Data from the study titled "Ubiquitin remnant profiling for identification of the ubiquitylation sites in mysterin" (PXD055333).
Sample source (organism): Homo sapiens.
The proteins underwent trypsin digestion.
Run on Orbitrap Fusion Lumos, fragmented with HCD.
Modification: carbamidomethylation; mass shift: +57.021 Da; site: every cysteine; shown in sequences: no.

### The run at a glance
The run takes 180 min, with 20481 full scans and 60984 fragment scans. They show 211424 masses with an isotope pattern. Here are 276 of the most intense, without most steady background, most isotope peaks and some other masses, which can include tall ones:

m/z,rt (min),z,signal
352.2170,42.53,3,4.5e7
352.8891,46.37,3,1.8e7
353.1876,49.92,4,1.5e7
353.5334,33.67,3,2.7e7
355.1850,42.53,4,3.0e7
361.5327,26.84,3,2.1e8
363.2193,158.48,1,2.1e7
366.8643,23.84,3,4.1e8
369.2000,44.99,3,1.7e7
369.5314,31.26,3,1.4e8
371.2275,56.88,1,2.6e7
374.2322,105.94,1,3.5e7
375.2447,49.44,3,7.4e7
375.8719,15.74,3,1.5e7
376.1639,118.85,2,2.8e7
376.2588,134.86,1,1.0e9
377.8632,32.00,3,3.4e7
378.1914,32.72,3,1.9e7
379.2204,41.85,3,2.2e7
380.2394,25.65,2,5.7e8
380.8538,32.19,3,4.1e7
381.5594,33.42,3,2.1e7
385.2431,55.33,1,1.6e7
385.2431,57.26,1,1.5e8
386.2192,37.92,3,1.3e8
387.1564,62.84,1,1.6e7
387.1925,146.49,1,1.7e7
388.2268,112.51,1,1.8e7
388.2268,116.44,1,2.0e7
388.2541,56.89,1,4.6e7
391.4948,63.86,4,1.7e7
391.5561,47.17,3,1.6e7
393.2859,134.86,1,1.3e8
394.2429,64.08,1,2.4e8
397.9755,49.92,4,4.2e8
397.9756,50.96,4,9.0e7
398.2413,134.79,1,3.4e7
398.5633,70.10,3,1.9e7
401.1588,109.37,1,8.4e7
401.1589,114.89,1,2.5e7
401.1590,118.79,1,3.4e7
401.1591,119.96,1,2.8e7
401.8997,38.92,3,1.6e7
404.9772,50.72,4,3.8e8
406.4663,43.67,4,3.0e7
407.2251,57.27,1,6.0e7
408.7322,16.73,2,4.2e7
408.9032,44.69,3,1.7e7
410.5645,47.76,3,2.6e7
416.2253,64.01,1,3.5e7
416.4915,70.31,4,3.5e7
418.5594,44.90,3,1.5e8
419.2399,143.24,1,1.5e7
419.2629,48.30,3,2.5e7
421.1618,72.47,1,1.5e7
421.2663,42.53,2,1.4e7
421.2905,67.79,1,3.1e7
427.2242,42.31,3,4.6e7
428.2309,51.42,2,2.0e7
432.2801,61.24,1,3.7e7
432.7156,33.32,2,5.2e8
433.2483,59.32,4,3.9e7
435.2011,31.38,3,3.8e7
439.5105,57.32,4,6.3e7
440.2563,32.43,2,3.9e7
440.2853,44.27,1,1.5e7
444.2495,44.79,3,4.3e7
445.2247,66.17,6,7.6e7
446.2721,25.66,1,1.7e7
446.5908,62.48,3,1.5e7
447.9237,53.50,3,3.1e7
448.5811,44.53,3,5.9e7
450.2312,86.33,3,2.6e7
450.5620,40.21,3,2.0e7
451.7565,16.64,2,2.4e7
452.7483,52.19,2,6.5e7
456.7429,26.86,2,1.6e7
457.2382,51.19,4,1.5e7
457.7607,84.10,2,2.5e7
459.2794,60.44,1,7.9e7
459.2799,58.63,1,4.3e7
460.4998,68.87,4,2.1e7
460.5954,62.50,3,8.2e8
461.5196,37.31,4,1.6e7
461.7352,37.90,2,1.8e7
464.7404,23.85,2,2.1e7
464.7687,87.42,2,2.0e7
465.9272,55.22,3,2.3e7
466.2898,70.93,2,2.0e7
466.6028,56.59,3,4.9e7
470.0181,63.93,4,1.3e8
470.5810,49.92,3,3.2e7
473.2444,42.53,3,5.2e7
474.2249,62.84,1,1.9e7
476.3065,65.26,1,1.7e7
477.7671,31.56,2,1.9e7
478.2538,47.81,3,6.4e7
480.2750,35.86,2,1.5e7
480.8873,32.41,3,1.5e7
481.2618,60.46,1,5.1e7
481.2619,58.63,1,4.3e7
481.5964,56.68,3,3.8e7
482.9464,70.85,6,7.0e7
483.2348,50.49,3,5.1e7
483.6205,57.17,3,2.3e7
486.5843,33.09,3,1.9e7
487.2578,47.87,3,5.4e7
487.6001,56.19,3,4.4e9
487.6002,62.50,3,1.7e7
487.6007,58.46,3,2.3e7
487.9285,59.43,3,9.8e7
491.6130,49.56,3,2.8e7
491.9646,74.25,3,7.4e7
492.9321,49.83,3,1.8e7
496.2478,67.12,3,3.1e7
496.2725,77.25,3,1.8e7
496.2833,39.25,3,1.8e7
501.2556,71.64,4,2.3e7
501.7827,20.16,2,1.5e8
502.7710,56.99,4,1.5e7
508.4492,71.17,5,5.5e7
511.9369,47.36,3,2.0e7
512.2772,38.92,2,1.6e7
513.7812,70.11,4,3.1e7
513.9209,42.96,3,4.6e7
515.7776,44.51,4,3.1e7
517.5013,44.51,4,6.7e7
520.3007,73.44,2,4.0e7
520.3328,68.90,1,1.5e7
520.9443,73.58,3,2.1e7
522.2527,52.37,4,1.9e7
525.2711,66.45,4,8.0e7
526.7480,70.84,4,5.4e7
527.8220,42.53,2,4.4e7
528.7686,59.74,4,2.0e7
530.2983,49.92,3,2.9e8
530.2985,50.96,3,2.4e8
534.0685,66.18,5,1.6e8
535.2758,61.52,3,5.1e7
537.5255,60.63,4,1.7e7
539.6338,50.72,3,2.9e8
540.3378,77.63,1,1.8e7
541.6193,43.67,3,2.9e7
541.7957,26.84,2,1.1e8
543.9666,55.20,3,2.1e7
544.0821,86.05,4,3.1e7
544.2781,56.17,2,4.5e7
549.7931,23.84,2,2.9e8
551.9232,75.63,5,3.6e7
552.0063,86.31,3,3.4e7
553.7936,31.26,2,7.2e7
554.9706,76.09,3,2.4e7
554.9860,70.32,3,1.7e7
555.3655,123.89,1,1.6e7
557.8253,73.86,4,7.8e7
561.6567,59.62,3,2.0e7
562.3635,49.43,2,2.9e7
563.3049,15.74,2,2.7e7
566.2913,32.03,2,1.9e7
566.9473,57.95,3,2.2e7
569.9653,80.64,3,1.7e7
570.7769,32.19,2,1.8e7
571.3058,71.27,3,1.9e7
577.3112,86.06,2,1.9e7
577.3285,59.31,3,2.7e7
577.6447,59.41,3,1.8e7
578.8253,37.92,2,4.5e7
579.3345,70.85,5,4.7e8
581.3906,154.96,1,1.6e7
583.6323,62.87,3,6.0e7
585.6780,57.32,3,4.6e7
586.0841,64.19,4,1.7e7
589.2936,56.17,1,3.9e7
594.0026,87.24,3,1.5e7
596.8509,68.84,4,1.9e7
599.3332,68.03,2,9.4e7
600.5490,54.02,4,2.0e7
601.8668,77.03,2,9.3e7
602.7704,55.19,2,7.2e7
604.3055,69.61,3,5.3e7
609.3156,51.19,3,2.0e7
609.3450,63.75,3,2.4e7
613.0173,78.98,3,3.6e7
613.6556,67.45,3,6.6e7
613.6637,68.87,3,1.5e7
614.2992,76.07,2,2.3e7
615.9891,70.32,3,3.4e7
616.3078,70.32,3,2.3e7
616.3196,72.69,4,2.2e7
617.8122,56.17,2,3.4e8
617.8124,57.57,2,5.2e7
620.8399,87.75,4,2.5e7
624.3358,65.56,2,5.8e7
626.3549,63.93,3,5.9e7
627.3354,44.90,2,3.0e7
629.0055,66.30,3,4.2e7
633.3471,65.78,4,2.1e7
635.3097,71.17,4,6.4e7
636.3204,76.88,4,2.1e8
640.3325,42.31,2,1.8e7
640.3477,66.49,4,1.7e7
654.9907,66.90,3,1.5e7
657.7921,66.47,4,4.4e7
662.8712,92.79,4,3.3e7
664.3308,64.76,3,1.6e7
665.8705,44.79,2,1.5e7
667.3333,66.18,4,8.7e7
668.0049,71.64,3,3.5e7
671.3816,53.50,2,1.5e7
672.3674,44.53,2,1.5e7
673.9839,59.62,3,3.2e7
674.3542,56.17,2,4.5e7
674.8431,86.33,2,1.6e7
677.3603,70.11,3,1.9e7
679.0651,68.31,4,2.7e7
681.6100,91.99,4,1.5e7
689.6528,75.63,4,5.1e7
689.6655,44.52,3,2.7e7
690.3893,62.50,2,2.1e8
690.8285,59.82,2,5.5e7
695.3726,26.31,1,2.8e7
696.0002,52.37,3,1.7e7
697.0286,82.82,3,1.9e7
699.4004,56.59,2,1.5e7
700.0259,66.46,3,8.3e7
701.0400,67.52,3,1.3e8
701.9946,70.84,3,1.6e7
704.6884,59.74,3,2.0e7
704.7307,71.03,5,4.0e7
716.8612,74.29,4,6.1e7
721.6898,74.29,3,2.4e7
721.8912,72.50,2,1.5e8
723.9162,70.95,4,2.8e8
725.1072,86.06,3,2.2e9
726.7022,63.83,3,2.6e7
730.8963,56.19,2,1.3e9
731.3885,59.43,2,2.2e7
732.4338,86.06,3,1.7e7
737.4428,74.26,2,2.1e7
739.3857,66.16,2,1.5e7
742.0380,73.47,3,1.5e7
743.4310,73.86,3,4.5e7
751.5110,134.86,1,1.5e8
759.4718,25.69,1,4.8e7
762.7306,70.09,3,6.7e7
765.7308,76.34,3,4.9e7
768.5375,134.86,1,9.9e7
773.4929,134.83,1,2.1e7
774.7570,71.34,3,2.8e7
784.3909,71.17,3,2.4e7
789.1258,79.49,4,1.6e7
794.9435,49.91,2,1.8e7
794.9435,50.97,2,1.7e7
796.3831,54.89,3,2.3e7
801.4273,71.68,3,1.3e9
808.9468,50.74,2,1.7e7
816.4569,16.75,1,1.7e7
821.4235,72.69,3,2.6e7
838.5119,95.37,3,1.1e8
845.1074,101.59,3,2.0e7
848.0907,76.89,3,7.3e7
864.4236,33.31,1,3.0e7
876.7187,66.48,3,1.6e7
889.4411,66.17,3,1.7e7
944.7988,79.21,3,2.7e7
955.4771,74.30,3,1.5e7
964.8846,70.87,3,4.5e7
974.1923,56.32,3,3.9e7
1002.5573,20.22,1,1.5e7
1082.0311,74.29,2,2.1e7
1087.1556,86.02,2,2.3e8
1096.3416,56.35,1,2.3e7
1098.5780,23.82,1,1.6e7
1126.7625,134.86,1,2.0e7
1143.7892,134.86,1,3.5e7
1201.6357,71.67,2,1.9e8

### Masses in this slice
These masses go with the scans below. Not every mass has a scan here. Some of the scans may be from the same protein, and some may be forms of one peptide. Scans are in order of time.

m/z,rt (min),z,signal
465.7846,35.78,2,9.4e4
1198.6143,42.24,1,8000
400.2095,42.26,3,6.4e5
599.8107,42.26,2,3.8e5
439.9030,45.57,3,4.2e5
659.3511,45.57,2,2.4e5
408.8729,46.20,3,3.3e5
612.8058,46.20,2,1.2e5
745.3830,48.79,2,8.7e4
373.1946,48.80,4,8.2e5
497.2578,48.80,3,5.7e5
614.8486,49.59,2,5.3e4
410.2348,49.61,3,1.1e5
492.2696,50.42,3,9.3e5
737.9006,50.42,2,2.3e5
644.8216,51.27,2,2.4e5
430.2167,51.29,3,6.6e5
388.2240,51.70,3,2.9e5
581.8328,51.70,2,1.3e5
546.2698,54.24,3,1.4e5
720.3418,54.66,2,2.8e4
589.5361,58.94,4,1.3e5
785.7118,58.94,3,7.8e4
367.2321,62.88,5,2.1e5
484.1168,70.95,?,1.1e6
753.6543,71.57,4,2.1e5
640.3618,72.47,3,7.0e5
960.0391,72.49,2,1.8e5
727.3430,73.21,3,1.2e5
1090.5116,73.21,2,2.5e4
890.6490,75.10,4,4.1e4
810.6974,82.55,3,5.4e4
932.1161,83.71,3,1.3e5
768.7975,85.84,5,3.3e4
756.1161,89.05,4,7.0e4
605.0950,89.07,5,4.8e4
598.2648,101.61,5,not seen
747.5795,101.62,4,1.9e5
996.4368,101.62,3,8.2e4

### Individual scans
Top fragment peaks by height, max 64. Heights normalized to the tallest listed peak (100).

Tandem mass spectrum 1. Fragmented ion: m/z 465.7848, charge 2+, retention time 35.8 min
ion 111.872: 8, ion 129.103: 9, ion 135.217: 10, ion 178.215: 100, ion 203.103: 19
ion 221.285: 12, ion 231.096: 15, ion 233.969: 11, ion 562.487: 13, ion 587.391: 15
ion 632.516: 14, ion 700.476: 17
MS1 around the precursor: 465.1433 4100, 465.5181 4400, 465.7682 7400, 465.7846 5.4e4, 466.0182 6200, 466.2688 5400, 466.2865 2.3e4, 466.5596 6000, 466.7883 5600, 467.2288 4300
Annotation:
m/z 587.391: y5
m/z 700.476: y6 +L
m/z 231.096: b2 +TE
m/z 129.103: y1-H2O
m/z 203.103: a2
Possible identities:
  TELIQKAK (confidence 90%)

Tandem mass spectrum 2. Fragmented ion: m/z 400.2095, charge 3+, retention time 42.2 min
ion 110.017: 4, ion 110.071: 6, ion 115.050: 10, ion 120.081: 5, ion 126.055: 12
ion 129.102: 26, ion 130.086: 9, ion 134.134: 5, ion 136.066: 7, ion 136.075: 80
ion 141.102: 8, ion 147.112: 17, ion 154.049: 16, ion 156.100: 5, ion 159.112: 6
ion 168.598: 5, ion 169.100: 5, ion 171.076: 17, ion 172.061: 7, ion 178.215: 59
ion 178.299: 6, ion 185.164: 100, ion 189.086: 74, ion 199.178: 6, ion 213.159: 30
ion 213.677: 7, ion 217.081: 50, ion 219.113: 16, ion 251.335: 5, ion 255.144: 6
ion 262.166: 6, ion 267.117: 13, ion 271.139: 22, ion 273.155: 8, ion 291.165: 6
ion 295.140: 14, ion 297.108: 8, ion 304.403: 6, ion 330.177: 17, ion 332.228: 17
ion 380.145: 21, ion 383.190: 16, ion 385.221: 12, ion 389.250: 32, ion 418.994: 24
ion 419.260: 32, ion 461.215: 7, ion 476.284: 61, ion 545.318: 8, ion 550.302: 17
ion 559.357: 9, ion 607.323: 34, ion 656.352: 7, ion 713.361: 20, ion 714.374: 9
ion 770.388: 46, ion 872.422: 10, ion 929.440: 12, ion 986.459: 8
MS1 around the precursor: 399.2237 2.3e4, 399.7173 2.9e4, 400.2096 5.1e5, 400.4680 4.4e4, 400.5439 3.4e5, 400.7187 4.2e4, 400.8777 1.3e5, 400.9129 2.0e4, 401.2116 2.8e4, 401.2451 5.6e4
Annotation:
m/z 147.112: y1 +K
m/z 389.250: y2 +K[+114.0429]
m/z 476.284: y3 +S
m/z 607.323: y4 +M
m/z 770.388: y5 +Y
m/z 986.459: y7 +SE
m/z 213.159: b2 +LV
m/z 129.102: y1-H2O
m/z 130.086: y1-NH3
m/z 185.164: a2
m/z 380.145: int(SEY)
m/z 461.215: int(MSK[+114.0429])
m/z 136.075: immonium Y
Possible identities:
  LVSEYMSK[+114.0429]K (confidence 99%)

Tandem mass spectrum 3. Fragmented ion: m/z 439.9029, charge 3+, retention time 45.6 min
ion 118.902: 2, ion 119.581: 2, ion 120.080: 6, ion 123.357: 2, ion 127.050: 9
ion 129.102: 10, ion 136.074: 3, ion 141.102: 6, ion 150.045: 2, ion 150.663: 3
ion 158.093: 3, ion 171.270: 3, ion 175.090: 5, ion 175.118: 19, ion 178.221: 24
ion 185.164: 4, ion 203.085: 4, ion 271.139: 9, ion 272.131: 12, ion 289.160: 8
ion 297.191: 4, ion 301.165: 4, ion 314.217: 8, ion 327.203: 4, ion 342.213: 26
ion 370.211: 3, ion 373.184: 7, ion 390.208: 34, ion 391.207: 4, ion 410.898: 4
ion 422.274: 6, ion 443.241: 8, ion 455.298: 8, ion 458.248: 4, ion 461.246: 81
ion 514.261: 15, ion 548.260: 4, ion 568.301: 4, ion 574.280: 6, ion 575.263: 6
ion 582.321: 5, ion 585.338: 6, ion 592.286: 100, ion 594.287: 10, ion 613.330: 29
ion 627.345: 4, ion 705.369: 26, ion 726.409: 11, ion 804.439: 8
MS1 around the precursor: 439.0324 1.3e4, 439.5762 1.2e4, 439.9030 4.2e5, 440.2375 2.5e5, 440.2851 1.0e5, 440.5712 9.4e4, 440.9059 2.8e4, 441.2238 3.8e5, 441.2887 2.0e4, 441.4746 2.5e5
Annotation:
m/z 175.118: y1 +R
m/z 289.160: y2 +N
m/z 390.208: y3 +T
m/z 461.246: y4 +A
m/z 592.286: y5 +M
m/z 705.369: y6 +I
m/z 804.439: y7 +V
m/z 514.261: b4
m/z 613.330: b5 +V
m/z 726.409: b6 +I
m/z 158.093: y1-NH3
m/z 272.131: y2-NH3
m/z 373.184: y3-NH3
m/z 574.280: y5-H2O
m/z 575.263: y5-NH3
m/z 585.338: a5
m/z 175.090: int(MA-CO)
m/z 203.085: int(MA)
m/z 314.217: int(VK[+114.0429]-CO)
m/z 342.213: int(VK[+114.0429])
m/z 455.298: int(K[+114.0429]VI)
Possible identities:
  GDVK[+114.0429]VIMATNR (confidence 99%)

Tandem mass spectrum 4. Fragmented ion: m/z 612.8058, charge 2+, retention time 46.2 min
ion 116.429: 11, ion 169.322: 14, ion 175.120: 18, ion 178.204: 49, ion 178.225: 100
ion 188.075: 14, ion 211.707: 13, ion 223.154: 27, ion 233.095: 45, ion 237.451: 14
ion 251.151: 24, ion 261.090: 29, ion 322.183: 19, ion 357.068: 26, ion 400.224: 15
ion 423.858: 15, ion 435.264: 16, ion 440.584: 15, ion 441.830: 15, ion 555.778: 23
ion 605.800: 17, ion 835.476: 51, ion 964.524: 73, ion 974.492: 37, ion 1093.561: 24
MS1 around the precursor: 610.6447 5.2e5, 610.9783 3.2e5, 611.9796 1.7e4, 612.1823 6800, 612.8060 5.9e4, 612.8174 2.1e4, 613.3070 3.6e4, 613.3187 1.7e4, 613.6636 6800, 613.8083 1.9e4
Annotation:
m/z 175.120: y1 +R
m/z 322.183: y2 +F
m/z 435.264: y3 +L
m/z 835.476: y6 +SK[+114.0429]A
m/z 964.524: y7 +E
m/z 1093.561: y8 +E
m/z 261.090: b2 +ME
m/z 233.095: a2
Possible identities:
  MEESK[+114.0429]ALFR (confidence 99%)

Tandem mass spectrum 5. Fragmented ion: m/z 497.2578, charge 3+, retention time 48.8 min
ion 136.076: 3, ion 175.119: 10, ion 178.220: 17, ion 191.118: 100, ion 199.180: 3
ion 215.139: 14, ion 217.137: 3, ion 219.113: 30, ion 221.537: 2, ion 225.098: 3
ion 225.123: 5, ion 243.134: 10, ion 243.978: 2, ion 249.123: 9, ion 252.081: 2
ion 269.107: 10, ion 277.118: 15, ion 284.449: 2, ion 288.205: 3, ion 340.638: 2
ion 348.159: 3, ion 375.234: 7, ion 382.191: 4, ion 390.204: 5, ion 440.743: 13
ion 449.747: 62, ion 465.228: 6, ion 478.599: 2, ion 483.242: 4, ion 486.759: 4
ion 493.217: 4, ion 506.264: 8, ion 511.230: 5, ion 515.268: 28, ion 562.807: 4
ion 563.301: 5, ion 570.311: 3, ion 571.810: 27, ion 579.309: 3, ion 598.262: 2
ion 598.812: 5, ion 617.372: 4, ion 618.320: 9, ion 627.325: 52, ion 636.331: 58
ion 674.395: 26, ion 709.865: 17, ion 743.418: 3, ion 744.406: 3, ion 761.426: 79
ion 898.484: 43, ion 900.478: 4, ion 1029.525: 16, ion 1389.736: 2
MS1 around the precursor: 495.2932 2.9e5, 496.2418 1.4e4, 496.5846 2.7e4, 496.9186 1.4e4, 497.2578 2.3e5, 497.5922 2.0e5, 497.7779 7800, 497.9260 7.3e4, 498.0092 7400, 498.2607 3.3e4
Annotation:
m/z 175.119: y1 +R
m/z 288.205: y2 +I
m/z 375.234: y3 +S
m/z 617.372: y4 +K[+114.0429]
m/z 674.395: y5 +G
m/z 761.426: y6 +S
m/z 898.484: y7 +H
m/z 449.747: y7++
m/z 1029.525: y8 +M
m/z 515.268: y8++
m/z 571.810: y9++ +L
m/z 636.331: y10++ +E
m/z 709.865: y11++ +F
m/z 219.113: b2 +AF
m/z 348.159: b3 +E
m/z 743.418: y6-H2O
m/z 744.406: y6-NH3
m/z 440.743: y7-H2O++
m/z 506.264: y8-H2O++
m/z 562.807: y9-H2O++
m/z 563.301: y9-NH3++
m/z 627.325: y10-H2O++
m/z 191.118: a2
m/z 215.139: int(EL-CO)
m/z 225.098: int(HS)
m/z 225.123: int(EL-H2O)
m/z 243.134: int(EL)
m/z 249.123: int(FE-CO)
m/z 269.107: int(MH)
m/z 277.118: int(FE)
m/z 382.191: int(LMH)
m/z 390.204: int(FEL)
Possible identities:
  AFELMHSGK[+114.0429]SIR (confidence 99%)

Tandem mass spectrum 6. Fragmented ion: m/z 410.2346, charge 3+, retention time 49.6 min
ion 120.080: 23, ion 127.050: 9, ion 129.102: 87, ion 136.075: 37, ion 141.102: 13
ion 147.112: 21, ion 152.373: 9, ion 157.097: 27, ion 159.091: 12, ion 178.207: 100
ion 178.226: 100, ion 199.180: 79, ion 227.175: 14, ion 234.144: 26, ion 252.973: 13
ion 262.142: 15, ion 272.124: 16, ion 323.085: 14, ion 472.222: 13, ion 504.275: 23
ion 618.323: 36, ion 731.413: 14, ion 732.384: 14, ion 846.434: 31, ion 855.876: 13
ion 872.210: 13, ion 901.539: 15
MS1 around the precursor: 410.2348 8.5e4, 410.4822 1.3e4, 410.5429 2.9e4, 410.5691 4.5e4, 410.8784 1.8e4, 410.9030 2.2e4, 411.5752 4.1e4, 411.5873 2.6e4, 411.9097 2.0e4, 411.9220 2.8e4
Annotation:
m/z 147.112: y1 +K
m/z 262.142: y2 +D
m/z 504.275: y3 +K[+114.0429]
m/z 618.323: y4 +N
m/z 731.413: y5 +I
m/z 846.434: y6 +D
m/z 227.175: b2 +II
m/z 129.102: y1-H2O
m/z 199.180: a2
m/z 272.124: int(GVD)
Possible identities:
  IIGVDINK[+114.0429]DK (confidence 99%)

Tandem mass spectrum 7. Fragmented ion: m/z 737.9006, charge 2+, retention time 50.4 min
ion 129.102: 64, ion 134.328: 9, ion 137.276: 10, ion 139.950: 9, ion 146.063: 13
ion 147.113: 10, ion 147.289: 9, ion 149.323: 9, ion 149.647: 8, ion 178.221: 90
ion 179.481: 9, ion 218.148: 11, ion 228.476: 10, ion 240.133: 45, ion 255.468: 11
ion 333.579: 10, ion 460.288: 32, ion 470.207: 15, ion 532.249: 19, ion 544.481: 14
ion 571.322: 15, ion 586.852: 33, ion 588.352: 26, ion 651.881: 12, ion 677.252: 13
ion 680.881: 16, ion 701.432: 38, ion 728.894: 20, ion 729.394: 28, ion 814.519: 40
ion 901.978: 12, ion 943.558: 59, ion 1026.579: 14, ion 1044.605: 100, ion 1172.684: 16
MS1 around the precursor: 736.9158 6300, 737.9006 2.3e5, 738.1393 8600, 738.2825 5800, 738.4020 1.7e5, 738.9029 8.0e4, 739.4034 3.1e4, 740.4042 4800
Annotation:
m/z 147.113: y1 +K
m/z 218.148: y2 +A
m/z 460.288: y3 +K[+114.0429]
m/z 588.352: y4 +Q
m/z 701.432: y5 +I
m/z 814.519: y6 +L
m/z 943.558: y7 +E
m/z 1044.605: y8 +T
m/z 1172.684: y9 +K
m/z 586.852: y9++
m/z 532.249: b4
m/z 129.102: y1-H2O
m/z 571.322: y4-NH3
m/z 1026.579: y8-H2O
m/z 146.063: a1
m/z 728.894: precursor-H2O++
m/z 729.394: precursor-NH3++
Possible identities:
  [+42.0106]-MEKTELIQK[+114.0429]AK (confidence 99%)

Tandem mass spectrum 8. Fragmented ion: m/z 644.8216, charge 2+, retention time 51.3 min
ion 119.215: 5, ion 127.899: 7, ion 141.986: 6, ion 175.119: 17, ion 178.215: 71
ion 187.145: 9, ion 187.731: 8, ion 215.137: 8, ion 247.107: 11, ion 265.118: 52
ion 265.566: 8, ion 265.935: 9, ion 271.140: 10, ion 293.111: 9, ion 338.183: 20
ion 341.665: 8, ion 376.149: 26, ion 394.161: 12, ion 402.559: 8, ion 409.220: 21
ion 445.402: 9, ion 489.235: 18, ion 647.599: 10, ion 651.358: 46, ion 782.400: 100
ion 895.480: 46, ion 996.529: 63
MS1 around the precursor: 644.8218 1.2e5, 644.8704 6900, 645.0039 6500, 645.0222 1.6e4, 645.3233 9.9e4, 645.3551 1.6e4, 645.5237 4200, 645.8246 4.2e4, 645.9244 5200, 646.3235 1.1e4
Annotation:
m/z 175.119: y1 +R
m/z 338.183: y2 +Y
m/z 409.220: y3 +A
m/z 651.358: y4 +K[+114.0429]
m/z 782.400: y5 +M
m/z 895.480: y6 +L
m/z 996.529: y7 +T
m/z 293.111: b2 +EY
m/z 394.161: b3 +T
m/z 376.149: b3-H2O
m/z 489.235: b4-H2O
m/z 265.118: a2
m/z 187.145: int(TL-CO)
m/z 215.137: int(TL)
Possible identities:
  EYTLMK[+114.0429]AYR (confidence 99%)

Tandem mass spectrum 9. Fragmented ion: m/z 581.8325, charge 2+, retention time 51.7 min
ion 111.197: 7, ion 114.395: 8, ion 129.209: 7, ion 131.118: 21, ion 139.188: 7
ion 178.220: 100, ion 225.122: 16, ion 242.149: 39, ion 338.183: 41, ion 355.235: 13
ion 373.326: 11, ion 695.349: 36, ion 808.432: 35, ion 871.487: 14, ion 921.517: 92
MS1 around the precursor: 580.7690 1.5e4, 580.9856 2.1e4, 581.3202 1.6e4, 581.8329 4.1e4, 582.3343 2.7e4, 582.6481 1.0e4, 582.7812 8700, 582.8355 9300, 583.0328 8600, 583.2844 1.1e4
Annotation:
m/z 338.183: y2 +YR
m/z 695.349: y4 +K[+114.0429]D
m/z 808.432: y5 +I
m/z 921.517: y6 +L
m/z 242.149: b2 +LQ
m/z 355.235: b3 +L
m/z 225.122: b2-NH3
Possible identities:
  LQLIK[+114.0429]DYR (confidence 98%)

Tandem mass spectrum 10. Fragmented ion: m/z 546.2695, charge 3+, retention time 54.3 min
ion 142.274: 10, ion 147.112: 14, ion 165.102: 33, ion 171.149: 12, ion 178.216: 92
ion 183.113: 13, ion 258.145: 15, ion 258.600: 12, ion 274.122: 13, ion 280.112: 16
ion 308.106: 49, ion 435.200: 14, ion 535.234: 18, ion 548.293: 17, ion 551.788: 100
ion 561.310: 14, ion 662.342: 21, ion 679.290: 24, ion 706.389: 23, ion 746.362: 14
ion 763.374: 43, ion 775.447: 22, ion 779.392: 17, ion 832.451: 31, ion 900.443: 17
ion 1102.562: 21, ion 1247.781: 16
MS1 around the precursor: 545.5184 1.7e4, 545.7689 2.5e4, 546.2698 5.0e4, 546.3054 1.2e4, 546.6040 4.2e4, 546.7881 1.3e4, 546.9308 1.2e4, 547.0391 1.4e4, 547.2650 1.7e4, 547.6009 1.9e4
Annotation:
m/z 147.112: y1 +K
m/z 435.200: y3 +CQ
m/z 548.293: y4 +L
m/z 763.374: y6 +TN
m/z 1102.562: y8 +PK[+114.0429]
m/z 551.788: y8++
m/z 308.106: b2 +FC
m/z 535.234: b4 +LN
m/z 258.145: y2-NH3
m/z 746.362: y6-NH3
m/z 280.112: a2
m/z 274.122: int(CL)
Possible identities:
  FCLNPK[+114.0429]TNLCQK (confidence 99%)

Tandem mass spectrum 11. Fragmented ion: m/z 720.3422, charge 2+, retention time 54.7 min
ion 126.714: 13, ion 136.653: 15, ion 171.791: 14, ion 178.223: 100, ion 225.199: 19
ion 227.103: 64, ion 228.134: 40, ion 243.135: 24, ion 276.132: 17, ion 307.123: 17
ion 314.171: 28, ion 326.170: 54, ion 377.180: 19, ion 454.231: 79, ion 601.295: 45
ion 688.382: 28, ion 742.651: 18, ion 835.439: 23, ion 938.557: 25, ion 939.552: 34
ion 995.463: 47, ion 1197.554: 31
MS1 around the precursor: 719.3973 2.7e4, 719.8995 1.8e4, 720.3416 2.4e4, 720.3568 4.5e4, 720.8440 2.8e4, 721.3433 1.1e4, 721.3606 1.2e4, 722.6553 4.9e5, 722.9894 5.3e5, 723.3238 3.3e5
Annotation:
m/z 688.382: y5
m/z 835.439: y6 +F
m/z 995.463: y7 +C
m/z 1197.554: y9 +AM
m/z 243.135: b2 +LE
m/z 314.171: b3 +A
Possible identities:
  LEAMCFDGVK[+114.0429]R (confidence 99%)

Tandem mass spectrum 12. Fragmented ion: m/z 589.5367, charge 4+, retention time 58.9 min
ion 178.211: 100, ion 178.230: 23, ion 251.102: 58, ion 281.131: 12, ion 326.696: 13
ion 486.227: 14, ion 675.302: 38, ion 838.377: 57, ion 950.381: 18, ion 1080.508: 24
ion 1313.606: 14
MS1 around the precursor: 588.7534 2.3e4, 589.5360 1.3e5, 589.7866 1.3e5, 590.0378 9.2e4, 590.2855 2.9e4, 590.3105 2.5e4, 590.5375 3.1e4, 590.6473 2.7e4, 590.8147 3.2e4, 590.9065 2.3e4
Annotation:
m/z 281.131: y5++
m/z 675.302: y6 +N
m/z 838.377: y7 +Y
m/z 1080.508: y8 +K[+114.0429]
m/z 950.381: b8
m/z 251.102: a2
m/z 486.227: int(QDNK)
Possible identities:
  DYQDNKADVILK[+114.0429]YNADEAR (confidence 90%)

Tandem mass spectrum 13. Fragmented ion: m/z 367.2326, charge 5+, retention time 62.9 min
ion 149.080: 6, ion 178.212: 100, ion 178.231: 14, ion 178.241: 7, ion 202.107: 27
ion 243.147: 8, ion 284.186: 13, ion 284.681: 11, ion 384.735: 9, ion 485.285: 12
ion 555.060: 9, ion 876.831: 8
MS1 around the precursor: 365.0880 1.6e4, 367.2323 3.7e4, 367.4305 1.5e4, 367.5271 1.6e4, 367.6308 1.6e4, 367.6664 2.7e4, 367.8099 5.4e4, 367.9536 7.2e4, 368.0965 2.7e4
Annotation:
m/z 384.735: b6++
Possible identities:
  K[+114.0429]VRRGGKPSPVLKPAK (confidence 30%)
  KVRRGGKPSPVLK[+114.0429]PAK (confidence 15%)
  KVRRGGKPSPVLKPAK[+114.0429] (confidence 10%)
  KVRRGGK[+114.0429]PSPVLKPAK (confidence 10%)
The peaks do not settle the modification site.

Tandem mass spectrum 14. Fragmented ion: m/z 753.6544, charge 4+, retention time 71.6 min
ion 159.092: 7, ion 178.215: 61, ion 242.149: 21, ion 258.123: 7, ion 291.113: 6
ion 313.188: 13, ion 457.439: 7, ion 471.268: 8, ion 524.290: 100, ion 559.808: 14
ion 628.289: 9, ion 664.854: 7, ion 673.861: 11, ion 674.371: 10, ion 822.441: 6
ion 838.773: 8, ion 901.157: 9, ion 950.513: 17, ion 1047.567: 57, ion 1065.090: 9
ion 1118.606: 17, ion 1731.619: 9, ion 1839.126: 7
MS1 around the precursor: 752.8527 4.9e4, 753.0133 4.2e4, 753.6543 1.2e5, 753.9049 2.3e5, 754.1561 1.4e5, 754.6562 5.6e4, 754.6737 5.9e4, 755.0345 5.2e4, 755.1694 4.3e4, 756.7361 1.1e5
Annotation:
m/z 950.513: y7
m/z 1047.567: y8 +P
m/z 524.290: y8++
m/z 1118.606: y9 +A
m/z 559.808: y9++
m/z 673.861: y11++ +EV
m/z 242.149: b3 +AAV
m/z 313.188: b4 +A
m/z 664.854: y11-H2O++
m/z 258.123: int(AW)
m/z 159.092: immonium W
Possible identities:
  AAVAWEAGKPLSIEEIEVAPPK[+114.0429]AHEVR (confidence 60%)

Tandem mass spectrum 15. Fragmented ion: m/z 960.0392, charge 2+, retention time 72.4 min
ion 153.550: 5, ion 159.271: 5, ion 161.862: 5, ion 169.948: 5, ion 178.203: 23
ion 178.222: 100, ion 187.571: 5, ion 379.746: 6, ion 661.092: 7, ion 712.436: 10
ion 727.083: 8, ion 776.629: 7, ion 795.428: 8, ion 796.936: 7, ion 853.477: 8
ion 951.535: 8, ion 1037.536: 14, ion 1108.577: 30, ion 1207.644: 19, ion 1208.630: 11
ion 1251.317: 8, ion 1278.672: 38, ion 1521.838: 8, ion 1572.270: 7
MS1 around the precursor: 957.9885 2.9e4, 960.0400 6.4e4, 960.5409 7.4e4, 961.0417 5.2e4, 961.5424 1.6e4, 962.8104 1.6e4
Annotation:
m/z 795.428: y7
m/z 1037.536: y9 +NQ
m/z 1108.577: y10 +A
m/z 1207.644: y11 +V
m/z 1278.672: y12 +A
m/z 712.436: b6
m/z 951.535: precursor-NH3++
Possible identities:
  TLLAK[+114.0429]AVANQTSATFLR (confidence 90%)

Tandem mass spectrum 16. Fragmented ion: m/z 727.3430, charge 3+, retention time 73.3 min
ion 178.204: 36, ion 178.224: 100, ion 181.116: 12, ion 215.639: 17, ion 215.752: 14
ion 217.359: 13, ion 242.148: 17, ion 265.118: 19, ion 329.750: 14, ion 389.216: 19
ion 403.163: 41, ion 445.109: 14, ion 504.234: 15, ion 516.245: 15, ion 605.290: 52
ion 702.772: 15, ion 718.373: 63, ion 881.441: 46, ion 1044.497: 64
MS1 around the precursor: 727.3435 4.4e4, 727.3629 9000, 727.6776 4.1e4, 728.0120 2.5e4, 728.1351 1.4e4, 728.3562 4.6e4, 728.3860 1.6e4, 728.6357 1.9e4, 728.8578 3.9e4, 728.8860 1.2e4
Annotation:
m/z 389.216: y3 +VDR
m/z 504.234: y4 +D
m/z 605.290: y5 +T
m/z 718.373: y6 +L
m/z 881.441: y7 +Y
m/z 1044.497: y8 +Y
m/z 403.163: b3-H2O
m/z 516.245: b4-H2O
m/z 265.118: a2
m/z 242.148: int(QL)
Possible identities:
  EYQLSDSAK[+114.0429]YYLTDVDR (confidence 90%)

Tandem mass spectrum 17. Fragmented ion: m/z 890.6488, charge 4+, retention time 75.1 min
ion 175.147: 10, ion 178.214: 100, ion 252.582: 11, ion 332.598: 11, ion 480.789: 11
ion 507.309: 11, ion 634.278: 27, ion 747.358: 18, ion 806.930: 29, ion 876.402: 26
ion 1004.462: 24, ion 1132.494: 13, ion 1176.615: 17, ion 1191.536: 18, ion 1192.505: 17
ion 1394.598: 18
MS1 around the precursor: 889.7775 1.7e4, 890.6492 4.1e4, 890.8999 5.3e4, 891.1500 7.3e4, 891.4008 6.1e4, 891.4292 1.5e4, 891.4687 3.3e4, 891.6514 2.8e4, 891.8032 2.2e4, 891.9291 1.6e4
Annotation:
m/z 634.278: y5
m/z 747.358: y6 +L
m/z 876.402: y7 +E
m/z 1004.462: y9 +GA
m/z 1191.536: b10
Possible identities:
  LAEQAERYDDMATCMK[+114.0429]AVTEQGAELSNEER (confidence 60%)

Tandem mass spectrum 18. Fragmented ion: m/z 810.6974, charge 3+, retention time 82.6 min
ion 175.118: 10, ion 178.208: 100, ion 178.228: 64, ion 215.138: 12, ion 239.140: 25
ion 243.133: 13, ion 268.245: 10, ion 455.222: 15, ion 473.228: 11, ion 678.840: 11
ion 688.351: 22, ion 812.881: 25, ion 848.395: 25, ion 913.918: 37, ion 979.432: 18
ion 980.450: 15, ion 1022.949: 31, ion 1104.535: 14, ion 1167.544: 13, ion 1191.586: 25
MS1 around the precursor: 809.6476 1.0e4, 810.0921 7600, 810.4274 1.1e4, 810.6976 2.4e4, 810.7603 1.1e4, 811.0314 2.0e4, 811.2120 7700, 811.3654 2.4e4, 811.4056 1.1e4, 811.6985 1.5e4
Annotation:
m/z 175.118: y1 +R
m/z 1191.586: y9
m/z 812.881: y12++ +CCL
m/z 848.395: y13++ +A
m/z 913.918: y14++ +M
m/z 979.432: y15++ +M
m/z 1022.949: y16++ +S
m/z 473.228: b4
m/z 239.140: b2-H2O
m/z 455.222: b4-H2O
m/z 215.138: int(LE-CO)
m/z 243.133: int(LE)
Possible identities:
  [+42.0106]-TLESMMACCLSDEVK[+114.0429]ESKR (confidence 55%)
  [+42.0106]-TLESMMACCLSDEVKESK[+114.0429]R (confidence 35%)
The peaks do not settle the modification site.

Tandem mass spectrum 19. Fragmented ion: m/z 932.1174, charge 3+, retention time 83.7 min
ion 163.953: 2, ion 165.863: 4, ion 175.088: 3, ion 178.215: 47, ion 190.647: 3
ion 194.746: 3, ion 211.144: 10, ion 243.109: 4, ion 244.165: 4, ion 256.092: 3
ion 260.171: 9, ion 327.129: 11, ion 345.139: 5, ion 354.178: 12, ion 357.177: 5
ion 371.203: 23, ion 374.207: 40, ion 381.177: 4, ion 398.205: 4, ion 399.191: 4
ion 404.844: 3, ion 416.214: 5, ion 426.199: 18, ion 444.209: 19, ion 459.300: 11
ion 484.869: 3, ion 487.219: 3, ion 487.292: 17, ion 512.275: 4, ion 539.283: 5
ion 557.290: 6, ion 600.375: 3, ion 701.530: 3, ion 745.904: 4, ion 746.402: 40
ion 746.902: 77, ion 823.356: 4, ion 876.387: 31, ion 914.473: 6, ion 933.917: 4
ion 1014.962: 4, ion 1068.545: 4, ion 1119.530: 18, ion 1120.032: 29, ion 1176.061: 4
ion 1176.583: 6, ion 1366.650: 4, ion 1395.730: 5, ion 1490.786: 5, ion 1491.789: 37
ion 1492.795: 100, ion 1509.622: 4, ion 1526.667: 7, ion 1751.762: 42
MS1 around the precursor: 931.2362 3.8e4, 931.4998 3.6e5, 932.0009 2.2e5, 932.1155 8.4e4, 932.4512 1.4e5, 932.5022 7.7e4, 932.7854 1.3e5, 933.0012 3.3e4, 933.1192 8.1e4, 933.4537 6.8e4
Annotation:
m/z 1366.650: y10
m/z 1526.667: y11 +C
m/z 1751.762: y13 +PQ
m/z 876.387: y13++
m/z 1119.530: y17++
m/z 1176.061: y18++ +I
m/z 345.139: b4
m/z 444.209: b5 +V
m/z 557.290: b6 +I
m/z 1509.622: y11-NH3
m/z 327.129: b4-H2O
m/z 426.199: b5-H2O
m/z 539.283: b6-H2O
m/z 416.214: a5
m/z 374.207: int(PLY)
m/z 487.292: int(IPLY)
m/z 1120.032: y17++ isotope
Possible identities:
  AGDTVIPLYIPQCGECKFCLNPK[+114.0429] (confidence 65%)
  AGDTVIPLYIPQCGECK[+114.0429]FCLNPK (confidence 25%)
The peaks do not settle the modification site.

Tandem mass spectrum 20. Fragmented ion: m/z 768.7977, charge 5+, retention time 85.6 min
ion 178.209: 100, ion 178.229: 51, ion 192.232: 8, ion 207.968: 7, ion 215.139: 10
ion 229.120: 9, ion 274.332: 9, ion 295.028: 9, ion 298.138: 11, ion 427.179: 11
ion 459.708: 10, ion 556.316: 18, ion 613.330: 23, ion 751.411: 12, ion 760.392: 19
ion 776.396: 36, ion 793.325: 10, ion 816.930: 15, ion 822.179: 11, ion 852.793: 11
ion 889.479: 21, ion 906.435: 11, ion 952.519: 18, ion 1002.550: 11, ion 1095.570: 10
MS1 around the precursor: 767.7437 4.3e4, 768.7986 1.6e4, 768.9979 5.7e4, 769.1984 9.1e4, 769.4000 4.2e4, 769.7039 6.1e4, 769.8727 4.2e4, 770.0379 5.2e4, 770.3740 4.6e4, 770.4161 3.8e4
Annotation:
m/z 556.316: y6
m/z 613.330: y7 +G
m/z 776.396: y8 +Y
m/z 889.479: y9 +L
m/z 1002.550: y10 +I
m/z 1095.570: b28+++
m/z 298.138: b3-H2O
m/z 427.179: b4-H2O
Possible identities:
  ESVELPLTHPEYYEEMGIKPPK[+114.0429]GVILYGPPGTGK (confidence 45%)
  ESVELPLTHPEYYEEMGIK[+114.0429]PPKGVILYGPPGTGK (confidence 15%)
The peaks do not settle the modification site.

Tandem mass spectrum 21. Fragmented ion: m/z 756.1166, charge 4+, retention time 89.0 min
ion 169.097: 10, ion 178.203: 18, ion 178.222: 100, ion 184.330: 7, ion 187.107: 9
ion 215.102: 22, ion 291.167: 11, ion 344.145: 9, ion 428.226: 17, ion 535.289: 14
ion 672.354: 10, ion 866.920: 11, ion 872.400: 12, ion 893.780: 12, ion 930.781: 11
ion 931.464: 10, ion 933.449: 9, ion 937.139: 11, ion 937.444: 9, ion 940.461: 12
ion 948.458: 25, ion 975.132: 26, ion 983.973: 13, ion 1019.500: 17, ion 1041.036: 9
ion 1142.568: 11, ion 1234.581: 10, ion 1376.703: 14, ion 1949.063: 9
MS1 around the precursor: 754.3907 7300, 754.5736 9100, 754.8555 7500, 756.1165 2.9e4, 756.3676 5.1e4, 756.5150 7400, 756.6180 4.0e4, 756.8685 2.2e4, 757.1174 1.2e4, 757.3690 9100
Annotation:
m/z 291.167: y3 +SGK
m/z 428.226: y4 +H
m/z 672.354: y6 +LM
m/z 948.458: y8 +FE
m/z 1019.500: y9 +A
m/z 866.920: y14++
m/z 940.461: y15++ +F
m/z 983.973: y16++ +S
m/z 215.102: b2 +VD
m/z 344.145: b3 +E
m/z 931.464: y15-H2O++
m/z 872.400: b15-NH3++
m/z 187.107: a2
Possible identities:
  VDEFVTHNLSFDEINK[+114.0429]AFELMHSGK (confidence 90%)

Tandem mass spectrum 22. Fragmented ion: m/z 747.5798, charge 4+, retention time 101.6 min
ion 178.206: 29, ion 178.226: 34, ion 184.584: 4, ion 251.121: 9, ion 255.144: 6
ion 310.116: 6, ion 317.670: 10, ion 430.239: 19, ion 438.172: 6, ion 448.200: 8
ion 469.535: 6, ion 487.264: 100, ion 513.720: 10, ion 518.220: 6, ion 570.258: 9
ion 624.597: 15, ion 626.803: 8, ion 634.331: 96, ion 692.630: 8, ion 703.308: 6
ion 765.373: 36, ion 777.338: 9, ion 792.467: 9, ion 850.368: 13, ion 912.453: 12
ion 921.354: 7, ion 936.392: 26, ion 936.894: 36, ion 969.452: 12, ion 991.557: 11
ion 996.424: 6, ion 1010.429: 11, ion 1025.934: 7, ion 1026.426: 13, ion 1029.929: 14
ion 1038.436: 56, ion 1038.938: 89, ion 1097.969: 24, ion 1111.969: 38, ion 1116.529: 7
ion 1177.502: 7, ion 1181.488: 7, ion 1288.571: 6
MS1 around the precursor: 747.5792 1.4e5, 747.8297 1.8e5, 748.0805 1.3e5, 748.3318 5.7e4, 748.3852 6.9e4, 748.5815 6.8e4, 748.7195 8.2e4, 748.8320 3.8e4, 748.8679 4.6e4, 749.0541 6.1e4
Annotation:
m/z 430.239: y4
m/z 487.264: y5 +G
m/z 634.331: y6 +F
m/z 317.670: y6++
m/z 765.373: y7 +M
m/z 912.453: y8 +F
m/z 969.452: y9 +G
m/z 1116.529: y10 +F
m/z 1288.571: y12 +GD
m/z 310.116: b3 +DGH
m/z 438.172: b4 +Q
m/z 921.354: b9
m/z 1181.488: b11 +IF
m/z 703.308: b13++ +SH
m/z 518.220: b14+++ +F
m/z 850.368: b15++ +F
m/z 936.392: b17++ +GD
m/z 624.597: b17+++
m/z 1038.436: b19++ +FG
m/z 692.630: b19+++
m/z 1111.969: b20++ +F
m/z 1177.502: b21++ +M
m/z 255.144: y2-NH3
m/z 1029.929: b19-NH3++
m/z 936.894: b17++ isotope
m/z 1038.938: b19++ isotope
Possible identities:
  DGHQSSHGDIFSHFFGDFGFMFGGTPR (confidence 99%)

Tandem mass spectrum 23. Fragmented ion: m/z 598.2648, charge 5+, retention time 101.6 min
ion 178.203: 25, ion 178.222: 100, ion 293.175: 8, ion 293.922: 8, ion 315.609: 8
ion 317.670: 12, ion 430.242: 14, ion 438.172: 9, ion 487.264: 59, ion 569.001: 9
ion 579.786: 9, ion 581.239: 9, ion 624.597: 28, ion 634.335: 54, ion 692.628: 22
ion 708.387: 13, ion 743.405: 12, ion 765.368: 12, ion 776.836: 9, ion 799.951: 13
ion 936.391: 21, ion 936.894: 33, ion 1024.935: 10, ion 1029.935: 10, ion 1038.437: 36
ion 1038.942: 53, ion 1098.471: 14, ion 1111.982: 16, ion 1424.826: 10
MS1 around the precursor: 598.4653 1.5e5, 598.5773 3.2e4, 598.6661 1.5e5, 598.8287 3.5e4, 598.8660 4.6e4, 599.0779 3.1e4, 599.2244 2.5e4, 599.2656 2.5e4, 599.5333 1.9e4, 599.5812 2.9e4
Same neutral mass as scan 22, at another charge and at about the same time. The peaks in common include that scan's b19++, b19+++, b20++, y4, y5, y6, y6++ and y7.
Annotation:
m/z 430.242: y4
m/z 487.264: y5 +G
m/z 634.335: y6 +F
m/z 317.670: y6++
m/z 765.368: y7 +M
m/z 438.172: b4
m/z 776.836: b14++
m/z 936.391: b17++ +FGD
m/z 624.597: b17+++
m/z 1038.437: b19++ +FG
m/z 692.628: b19+++
m/z 1111.982: b20++ +F
m/z 936.894: b17++ isotope
m/z 1038.942: b19++ isotope
Possible identities:
  DGHQSSHGDIFSHFFGDFGFMFGGTPR (confidence 90%)

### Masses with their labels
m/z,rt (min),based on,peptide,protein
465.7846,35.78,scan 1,TELIQKAK,YWHAQ
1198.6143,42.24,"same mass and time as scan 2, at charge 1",LVSEYMSK[+114.0429]K,ADH5
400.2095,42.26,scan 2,LVSEYMSK[+114.0429]K,ADH5
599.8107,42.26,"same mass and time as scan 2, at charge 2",LVSEYMSK[+114.0429]K,ADH5
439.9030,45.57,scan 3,GDVK[+114.0429]VIMATNR,PSMC1
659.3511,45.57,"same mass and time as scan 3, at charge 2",GDVK[+114.0429]VIMATNR,PSMC1
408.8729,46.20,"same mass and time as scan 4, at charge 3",MEESK[+114.0429]ALFR,GNA11 (or a close relative)
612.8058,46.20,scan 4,MEESK[+114.0429]ALFR,GNA11 (or a close relative)
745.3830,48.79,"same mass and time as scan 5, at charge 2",AFELMHSGK[+114.0429]SIR,ADH5
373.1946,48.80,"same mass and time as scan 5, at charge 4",AFELMHSGK[+114.0429]SIR,ADH5
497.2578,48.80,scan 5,AFELMHSGK[+114.0429]SIR,ADH5
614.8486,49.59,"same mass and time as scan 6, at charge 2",IIGVDINK[+114.0429]DK,ADH5
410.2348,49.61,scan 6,IIGVDINK[+114.0429]DK,ADH5
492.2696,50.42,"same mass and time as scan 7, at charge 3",[+42.0106]-MEKTELIQK[+114.0429]AK,YWHAQ
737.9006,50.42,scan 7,[+42.0106]-MEKTELIQK[+114.0429]AK,YWHAQ
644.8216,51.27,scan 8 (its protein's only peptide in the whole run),EYTLMK[+114.0429]AYR,CLDND1 (rests on one peptide)
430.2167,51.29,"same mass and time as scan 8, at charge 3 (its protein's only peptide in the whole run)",EYTLMK[+114.0429]AYR,CLDND1 (rests on one peptide)
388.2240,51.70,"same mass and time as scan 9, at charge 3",LQLIK[+114.0429]DYR,YWHAQ
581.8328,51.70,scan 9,LQLIK[+114.0429]DYR,YWHAQ
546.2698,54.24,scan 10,FCLNPK[+114.0429]TNLCQK,ADH5
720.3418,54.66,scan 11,LEAMCFDGVK[+114.0429]R,EIF1AX
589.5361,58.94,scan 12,DYQDNKADVILK[+114.0429]YNADEAR,EIF1AX (or a close relative)
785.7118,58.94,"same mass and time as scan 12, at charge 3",DYQDNKADVILK[+114.0429]YNADEAR,EIF1AX (or a close relative)
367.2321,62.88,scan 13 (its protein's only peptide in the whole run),K[+114.0429]VRRGGKPSPVLKPAK (only a guess),"ZNF324B, if the peptide is right (rests on one peptide)"
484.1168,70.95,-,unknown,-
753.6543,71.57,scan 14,AAVAWEAGKPLSIEEIEVAPPK[+114.0429]AHEVR (uncertain),"ADH5, if the peptide is right"
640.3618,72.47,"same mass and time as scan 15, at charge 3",TLLAK[+114.0429]AVANQTSATFLR,PSMC1
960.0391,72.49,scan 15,TLLAK[+114.0429]AVANQTSATFLR,PSMC1
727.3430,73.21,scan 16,EYQLSDSAK[+114.0429]YYLTDVDR,GNA11
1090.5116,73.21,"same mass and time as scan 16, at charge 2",EYQLSDSAK[+114.0429]YYLTDVDR,GNA11
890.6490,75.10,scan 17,LAEQAERYDDMATCMK[+114.0429]AVTEQGAELSNEER (uncertain),"YWHAQ, if the peptide is right"
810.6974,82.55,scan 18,[+42.0106]-TLESMMACCLSDEVK[+114.0429]ESKR (site uncertain),GNA11
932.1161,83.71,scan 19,AGDTVIPLYIPQCGECKFCLNPK[+114.0429] (site uncertain),ADH5
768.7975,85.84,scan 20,ESVELPLTHPEYYEEMGIKPPK[+114.0429]GVILYGPPGTGK (only a guess),"PSMC1, if the peptide is right"
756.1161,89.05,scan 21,VDEFVTHNLSFDEINK[+114.0429]AFELMHSGK,ADH5
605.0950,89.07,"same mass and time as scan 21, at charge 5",VDEFVTHNLSFDEINK[+114.0429]AFELMHSGK,ADH5
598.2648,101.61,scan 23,DGHQSSHGDIFSHFFGDFGFMFGGTPR,DNAJB11
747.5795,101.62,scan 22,DGHQSSHGDIFSHFFGDFGFMFGGTPR,DNAJB11
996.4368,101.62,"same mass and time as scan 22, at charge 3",DGHQSSHGDIFSHFFGDFGFMFGGTPR,DNAJB11

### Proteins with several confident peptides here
- Scans 1, 7 and 9: 3 peptides of 14-3-3 protein theta (YWHAQ, P27348). These scans cover residues 1-11 and 76-83 of its 245 residues. Scan 17 may belong here too.
- Scans 2, 5, 6, 10, 19 and 21: 6 peptides of Alcohol dehydrogenase class-3 (ADH5, P11766). These scans cover residues 85-113, 219-228, 331-339 and 342-369 of its 374 residues. Scan 14 may belong here too.
- Scans 3 and 15: 2 peptides of 26S proteasome regulatory subunit 4 (PSMC1, P62191). These scans cover residues 233-249 and 323-333 of its 440 residues. Scan 20 may belong here too.
- Scans 4, 16 and 18: 3 peptides of Guanine nucleotide-binding protein subunit alpha-11 (GNA11, P29992). These scans cover residues 2-20, 150-166 and 248-256 of its 359 residues. 1 of the peptides could also come from a close relative.
- Scans 11 and 12: 2 peptides of Eukaryotic translation initiation factor 1A, X-chromosomal (EIF1AX, P47813). These scans cover residues 47-57 and 83-101 of its 144 residues. 1 of the peptides could also come from a close relative.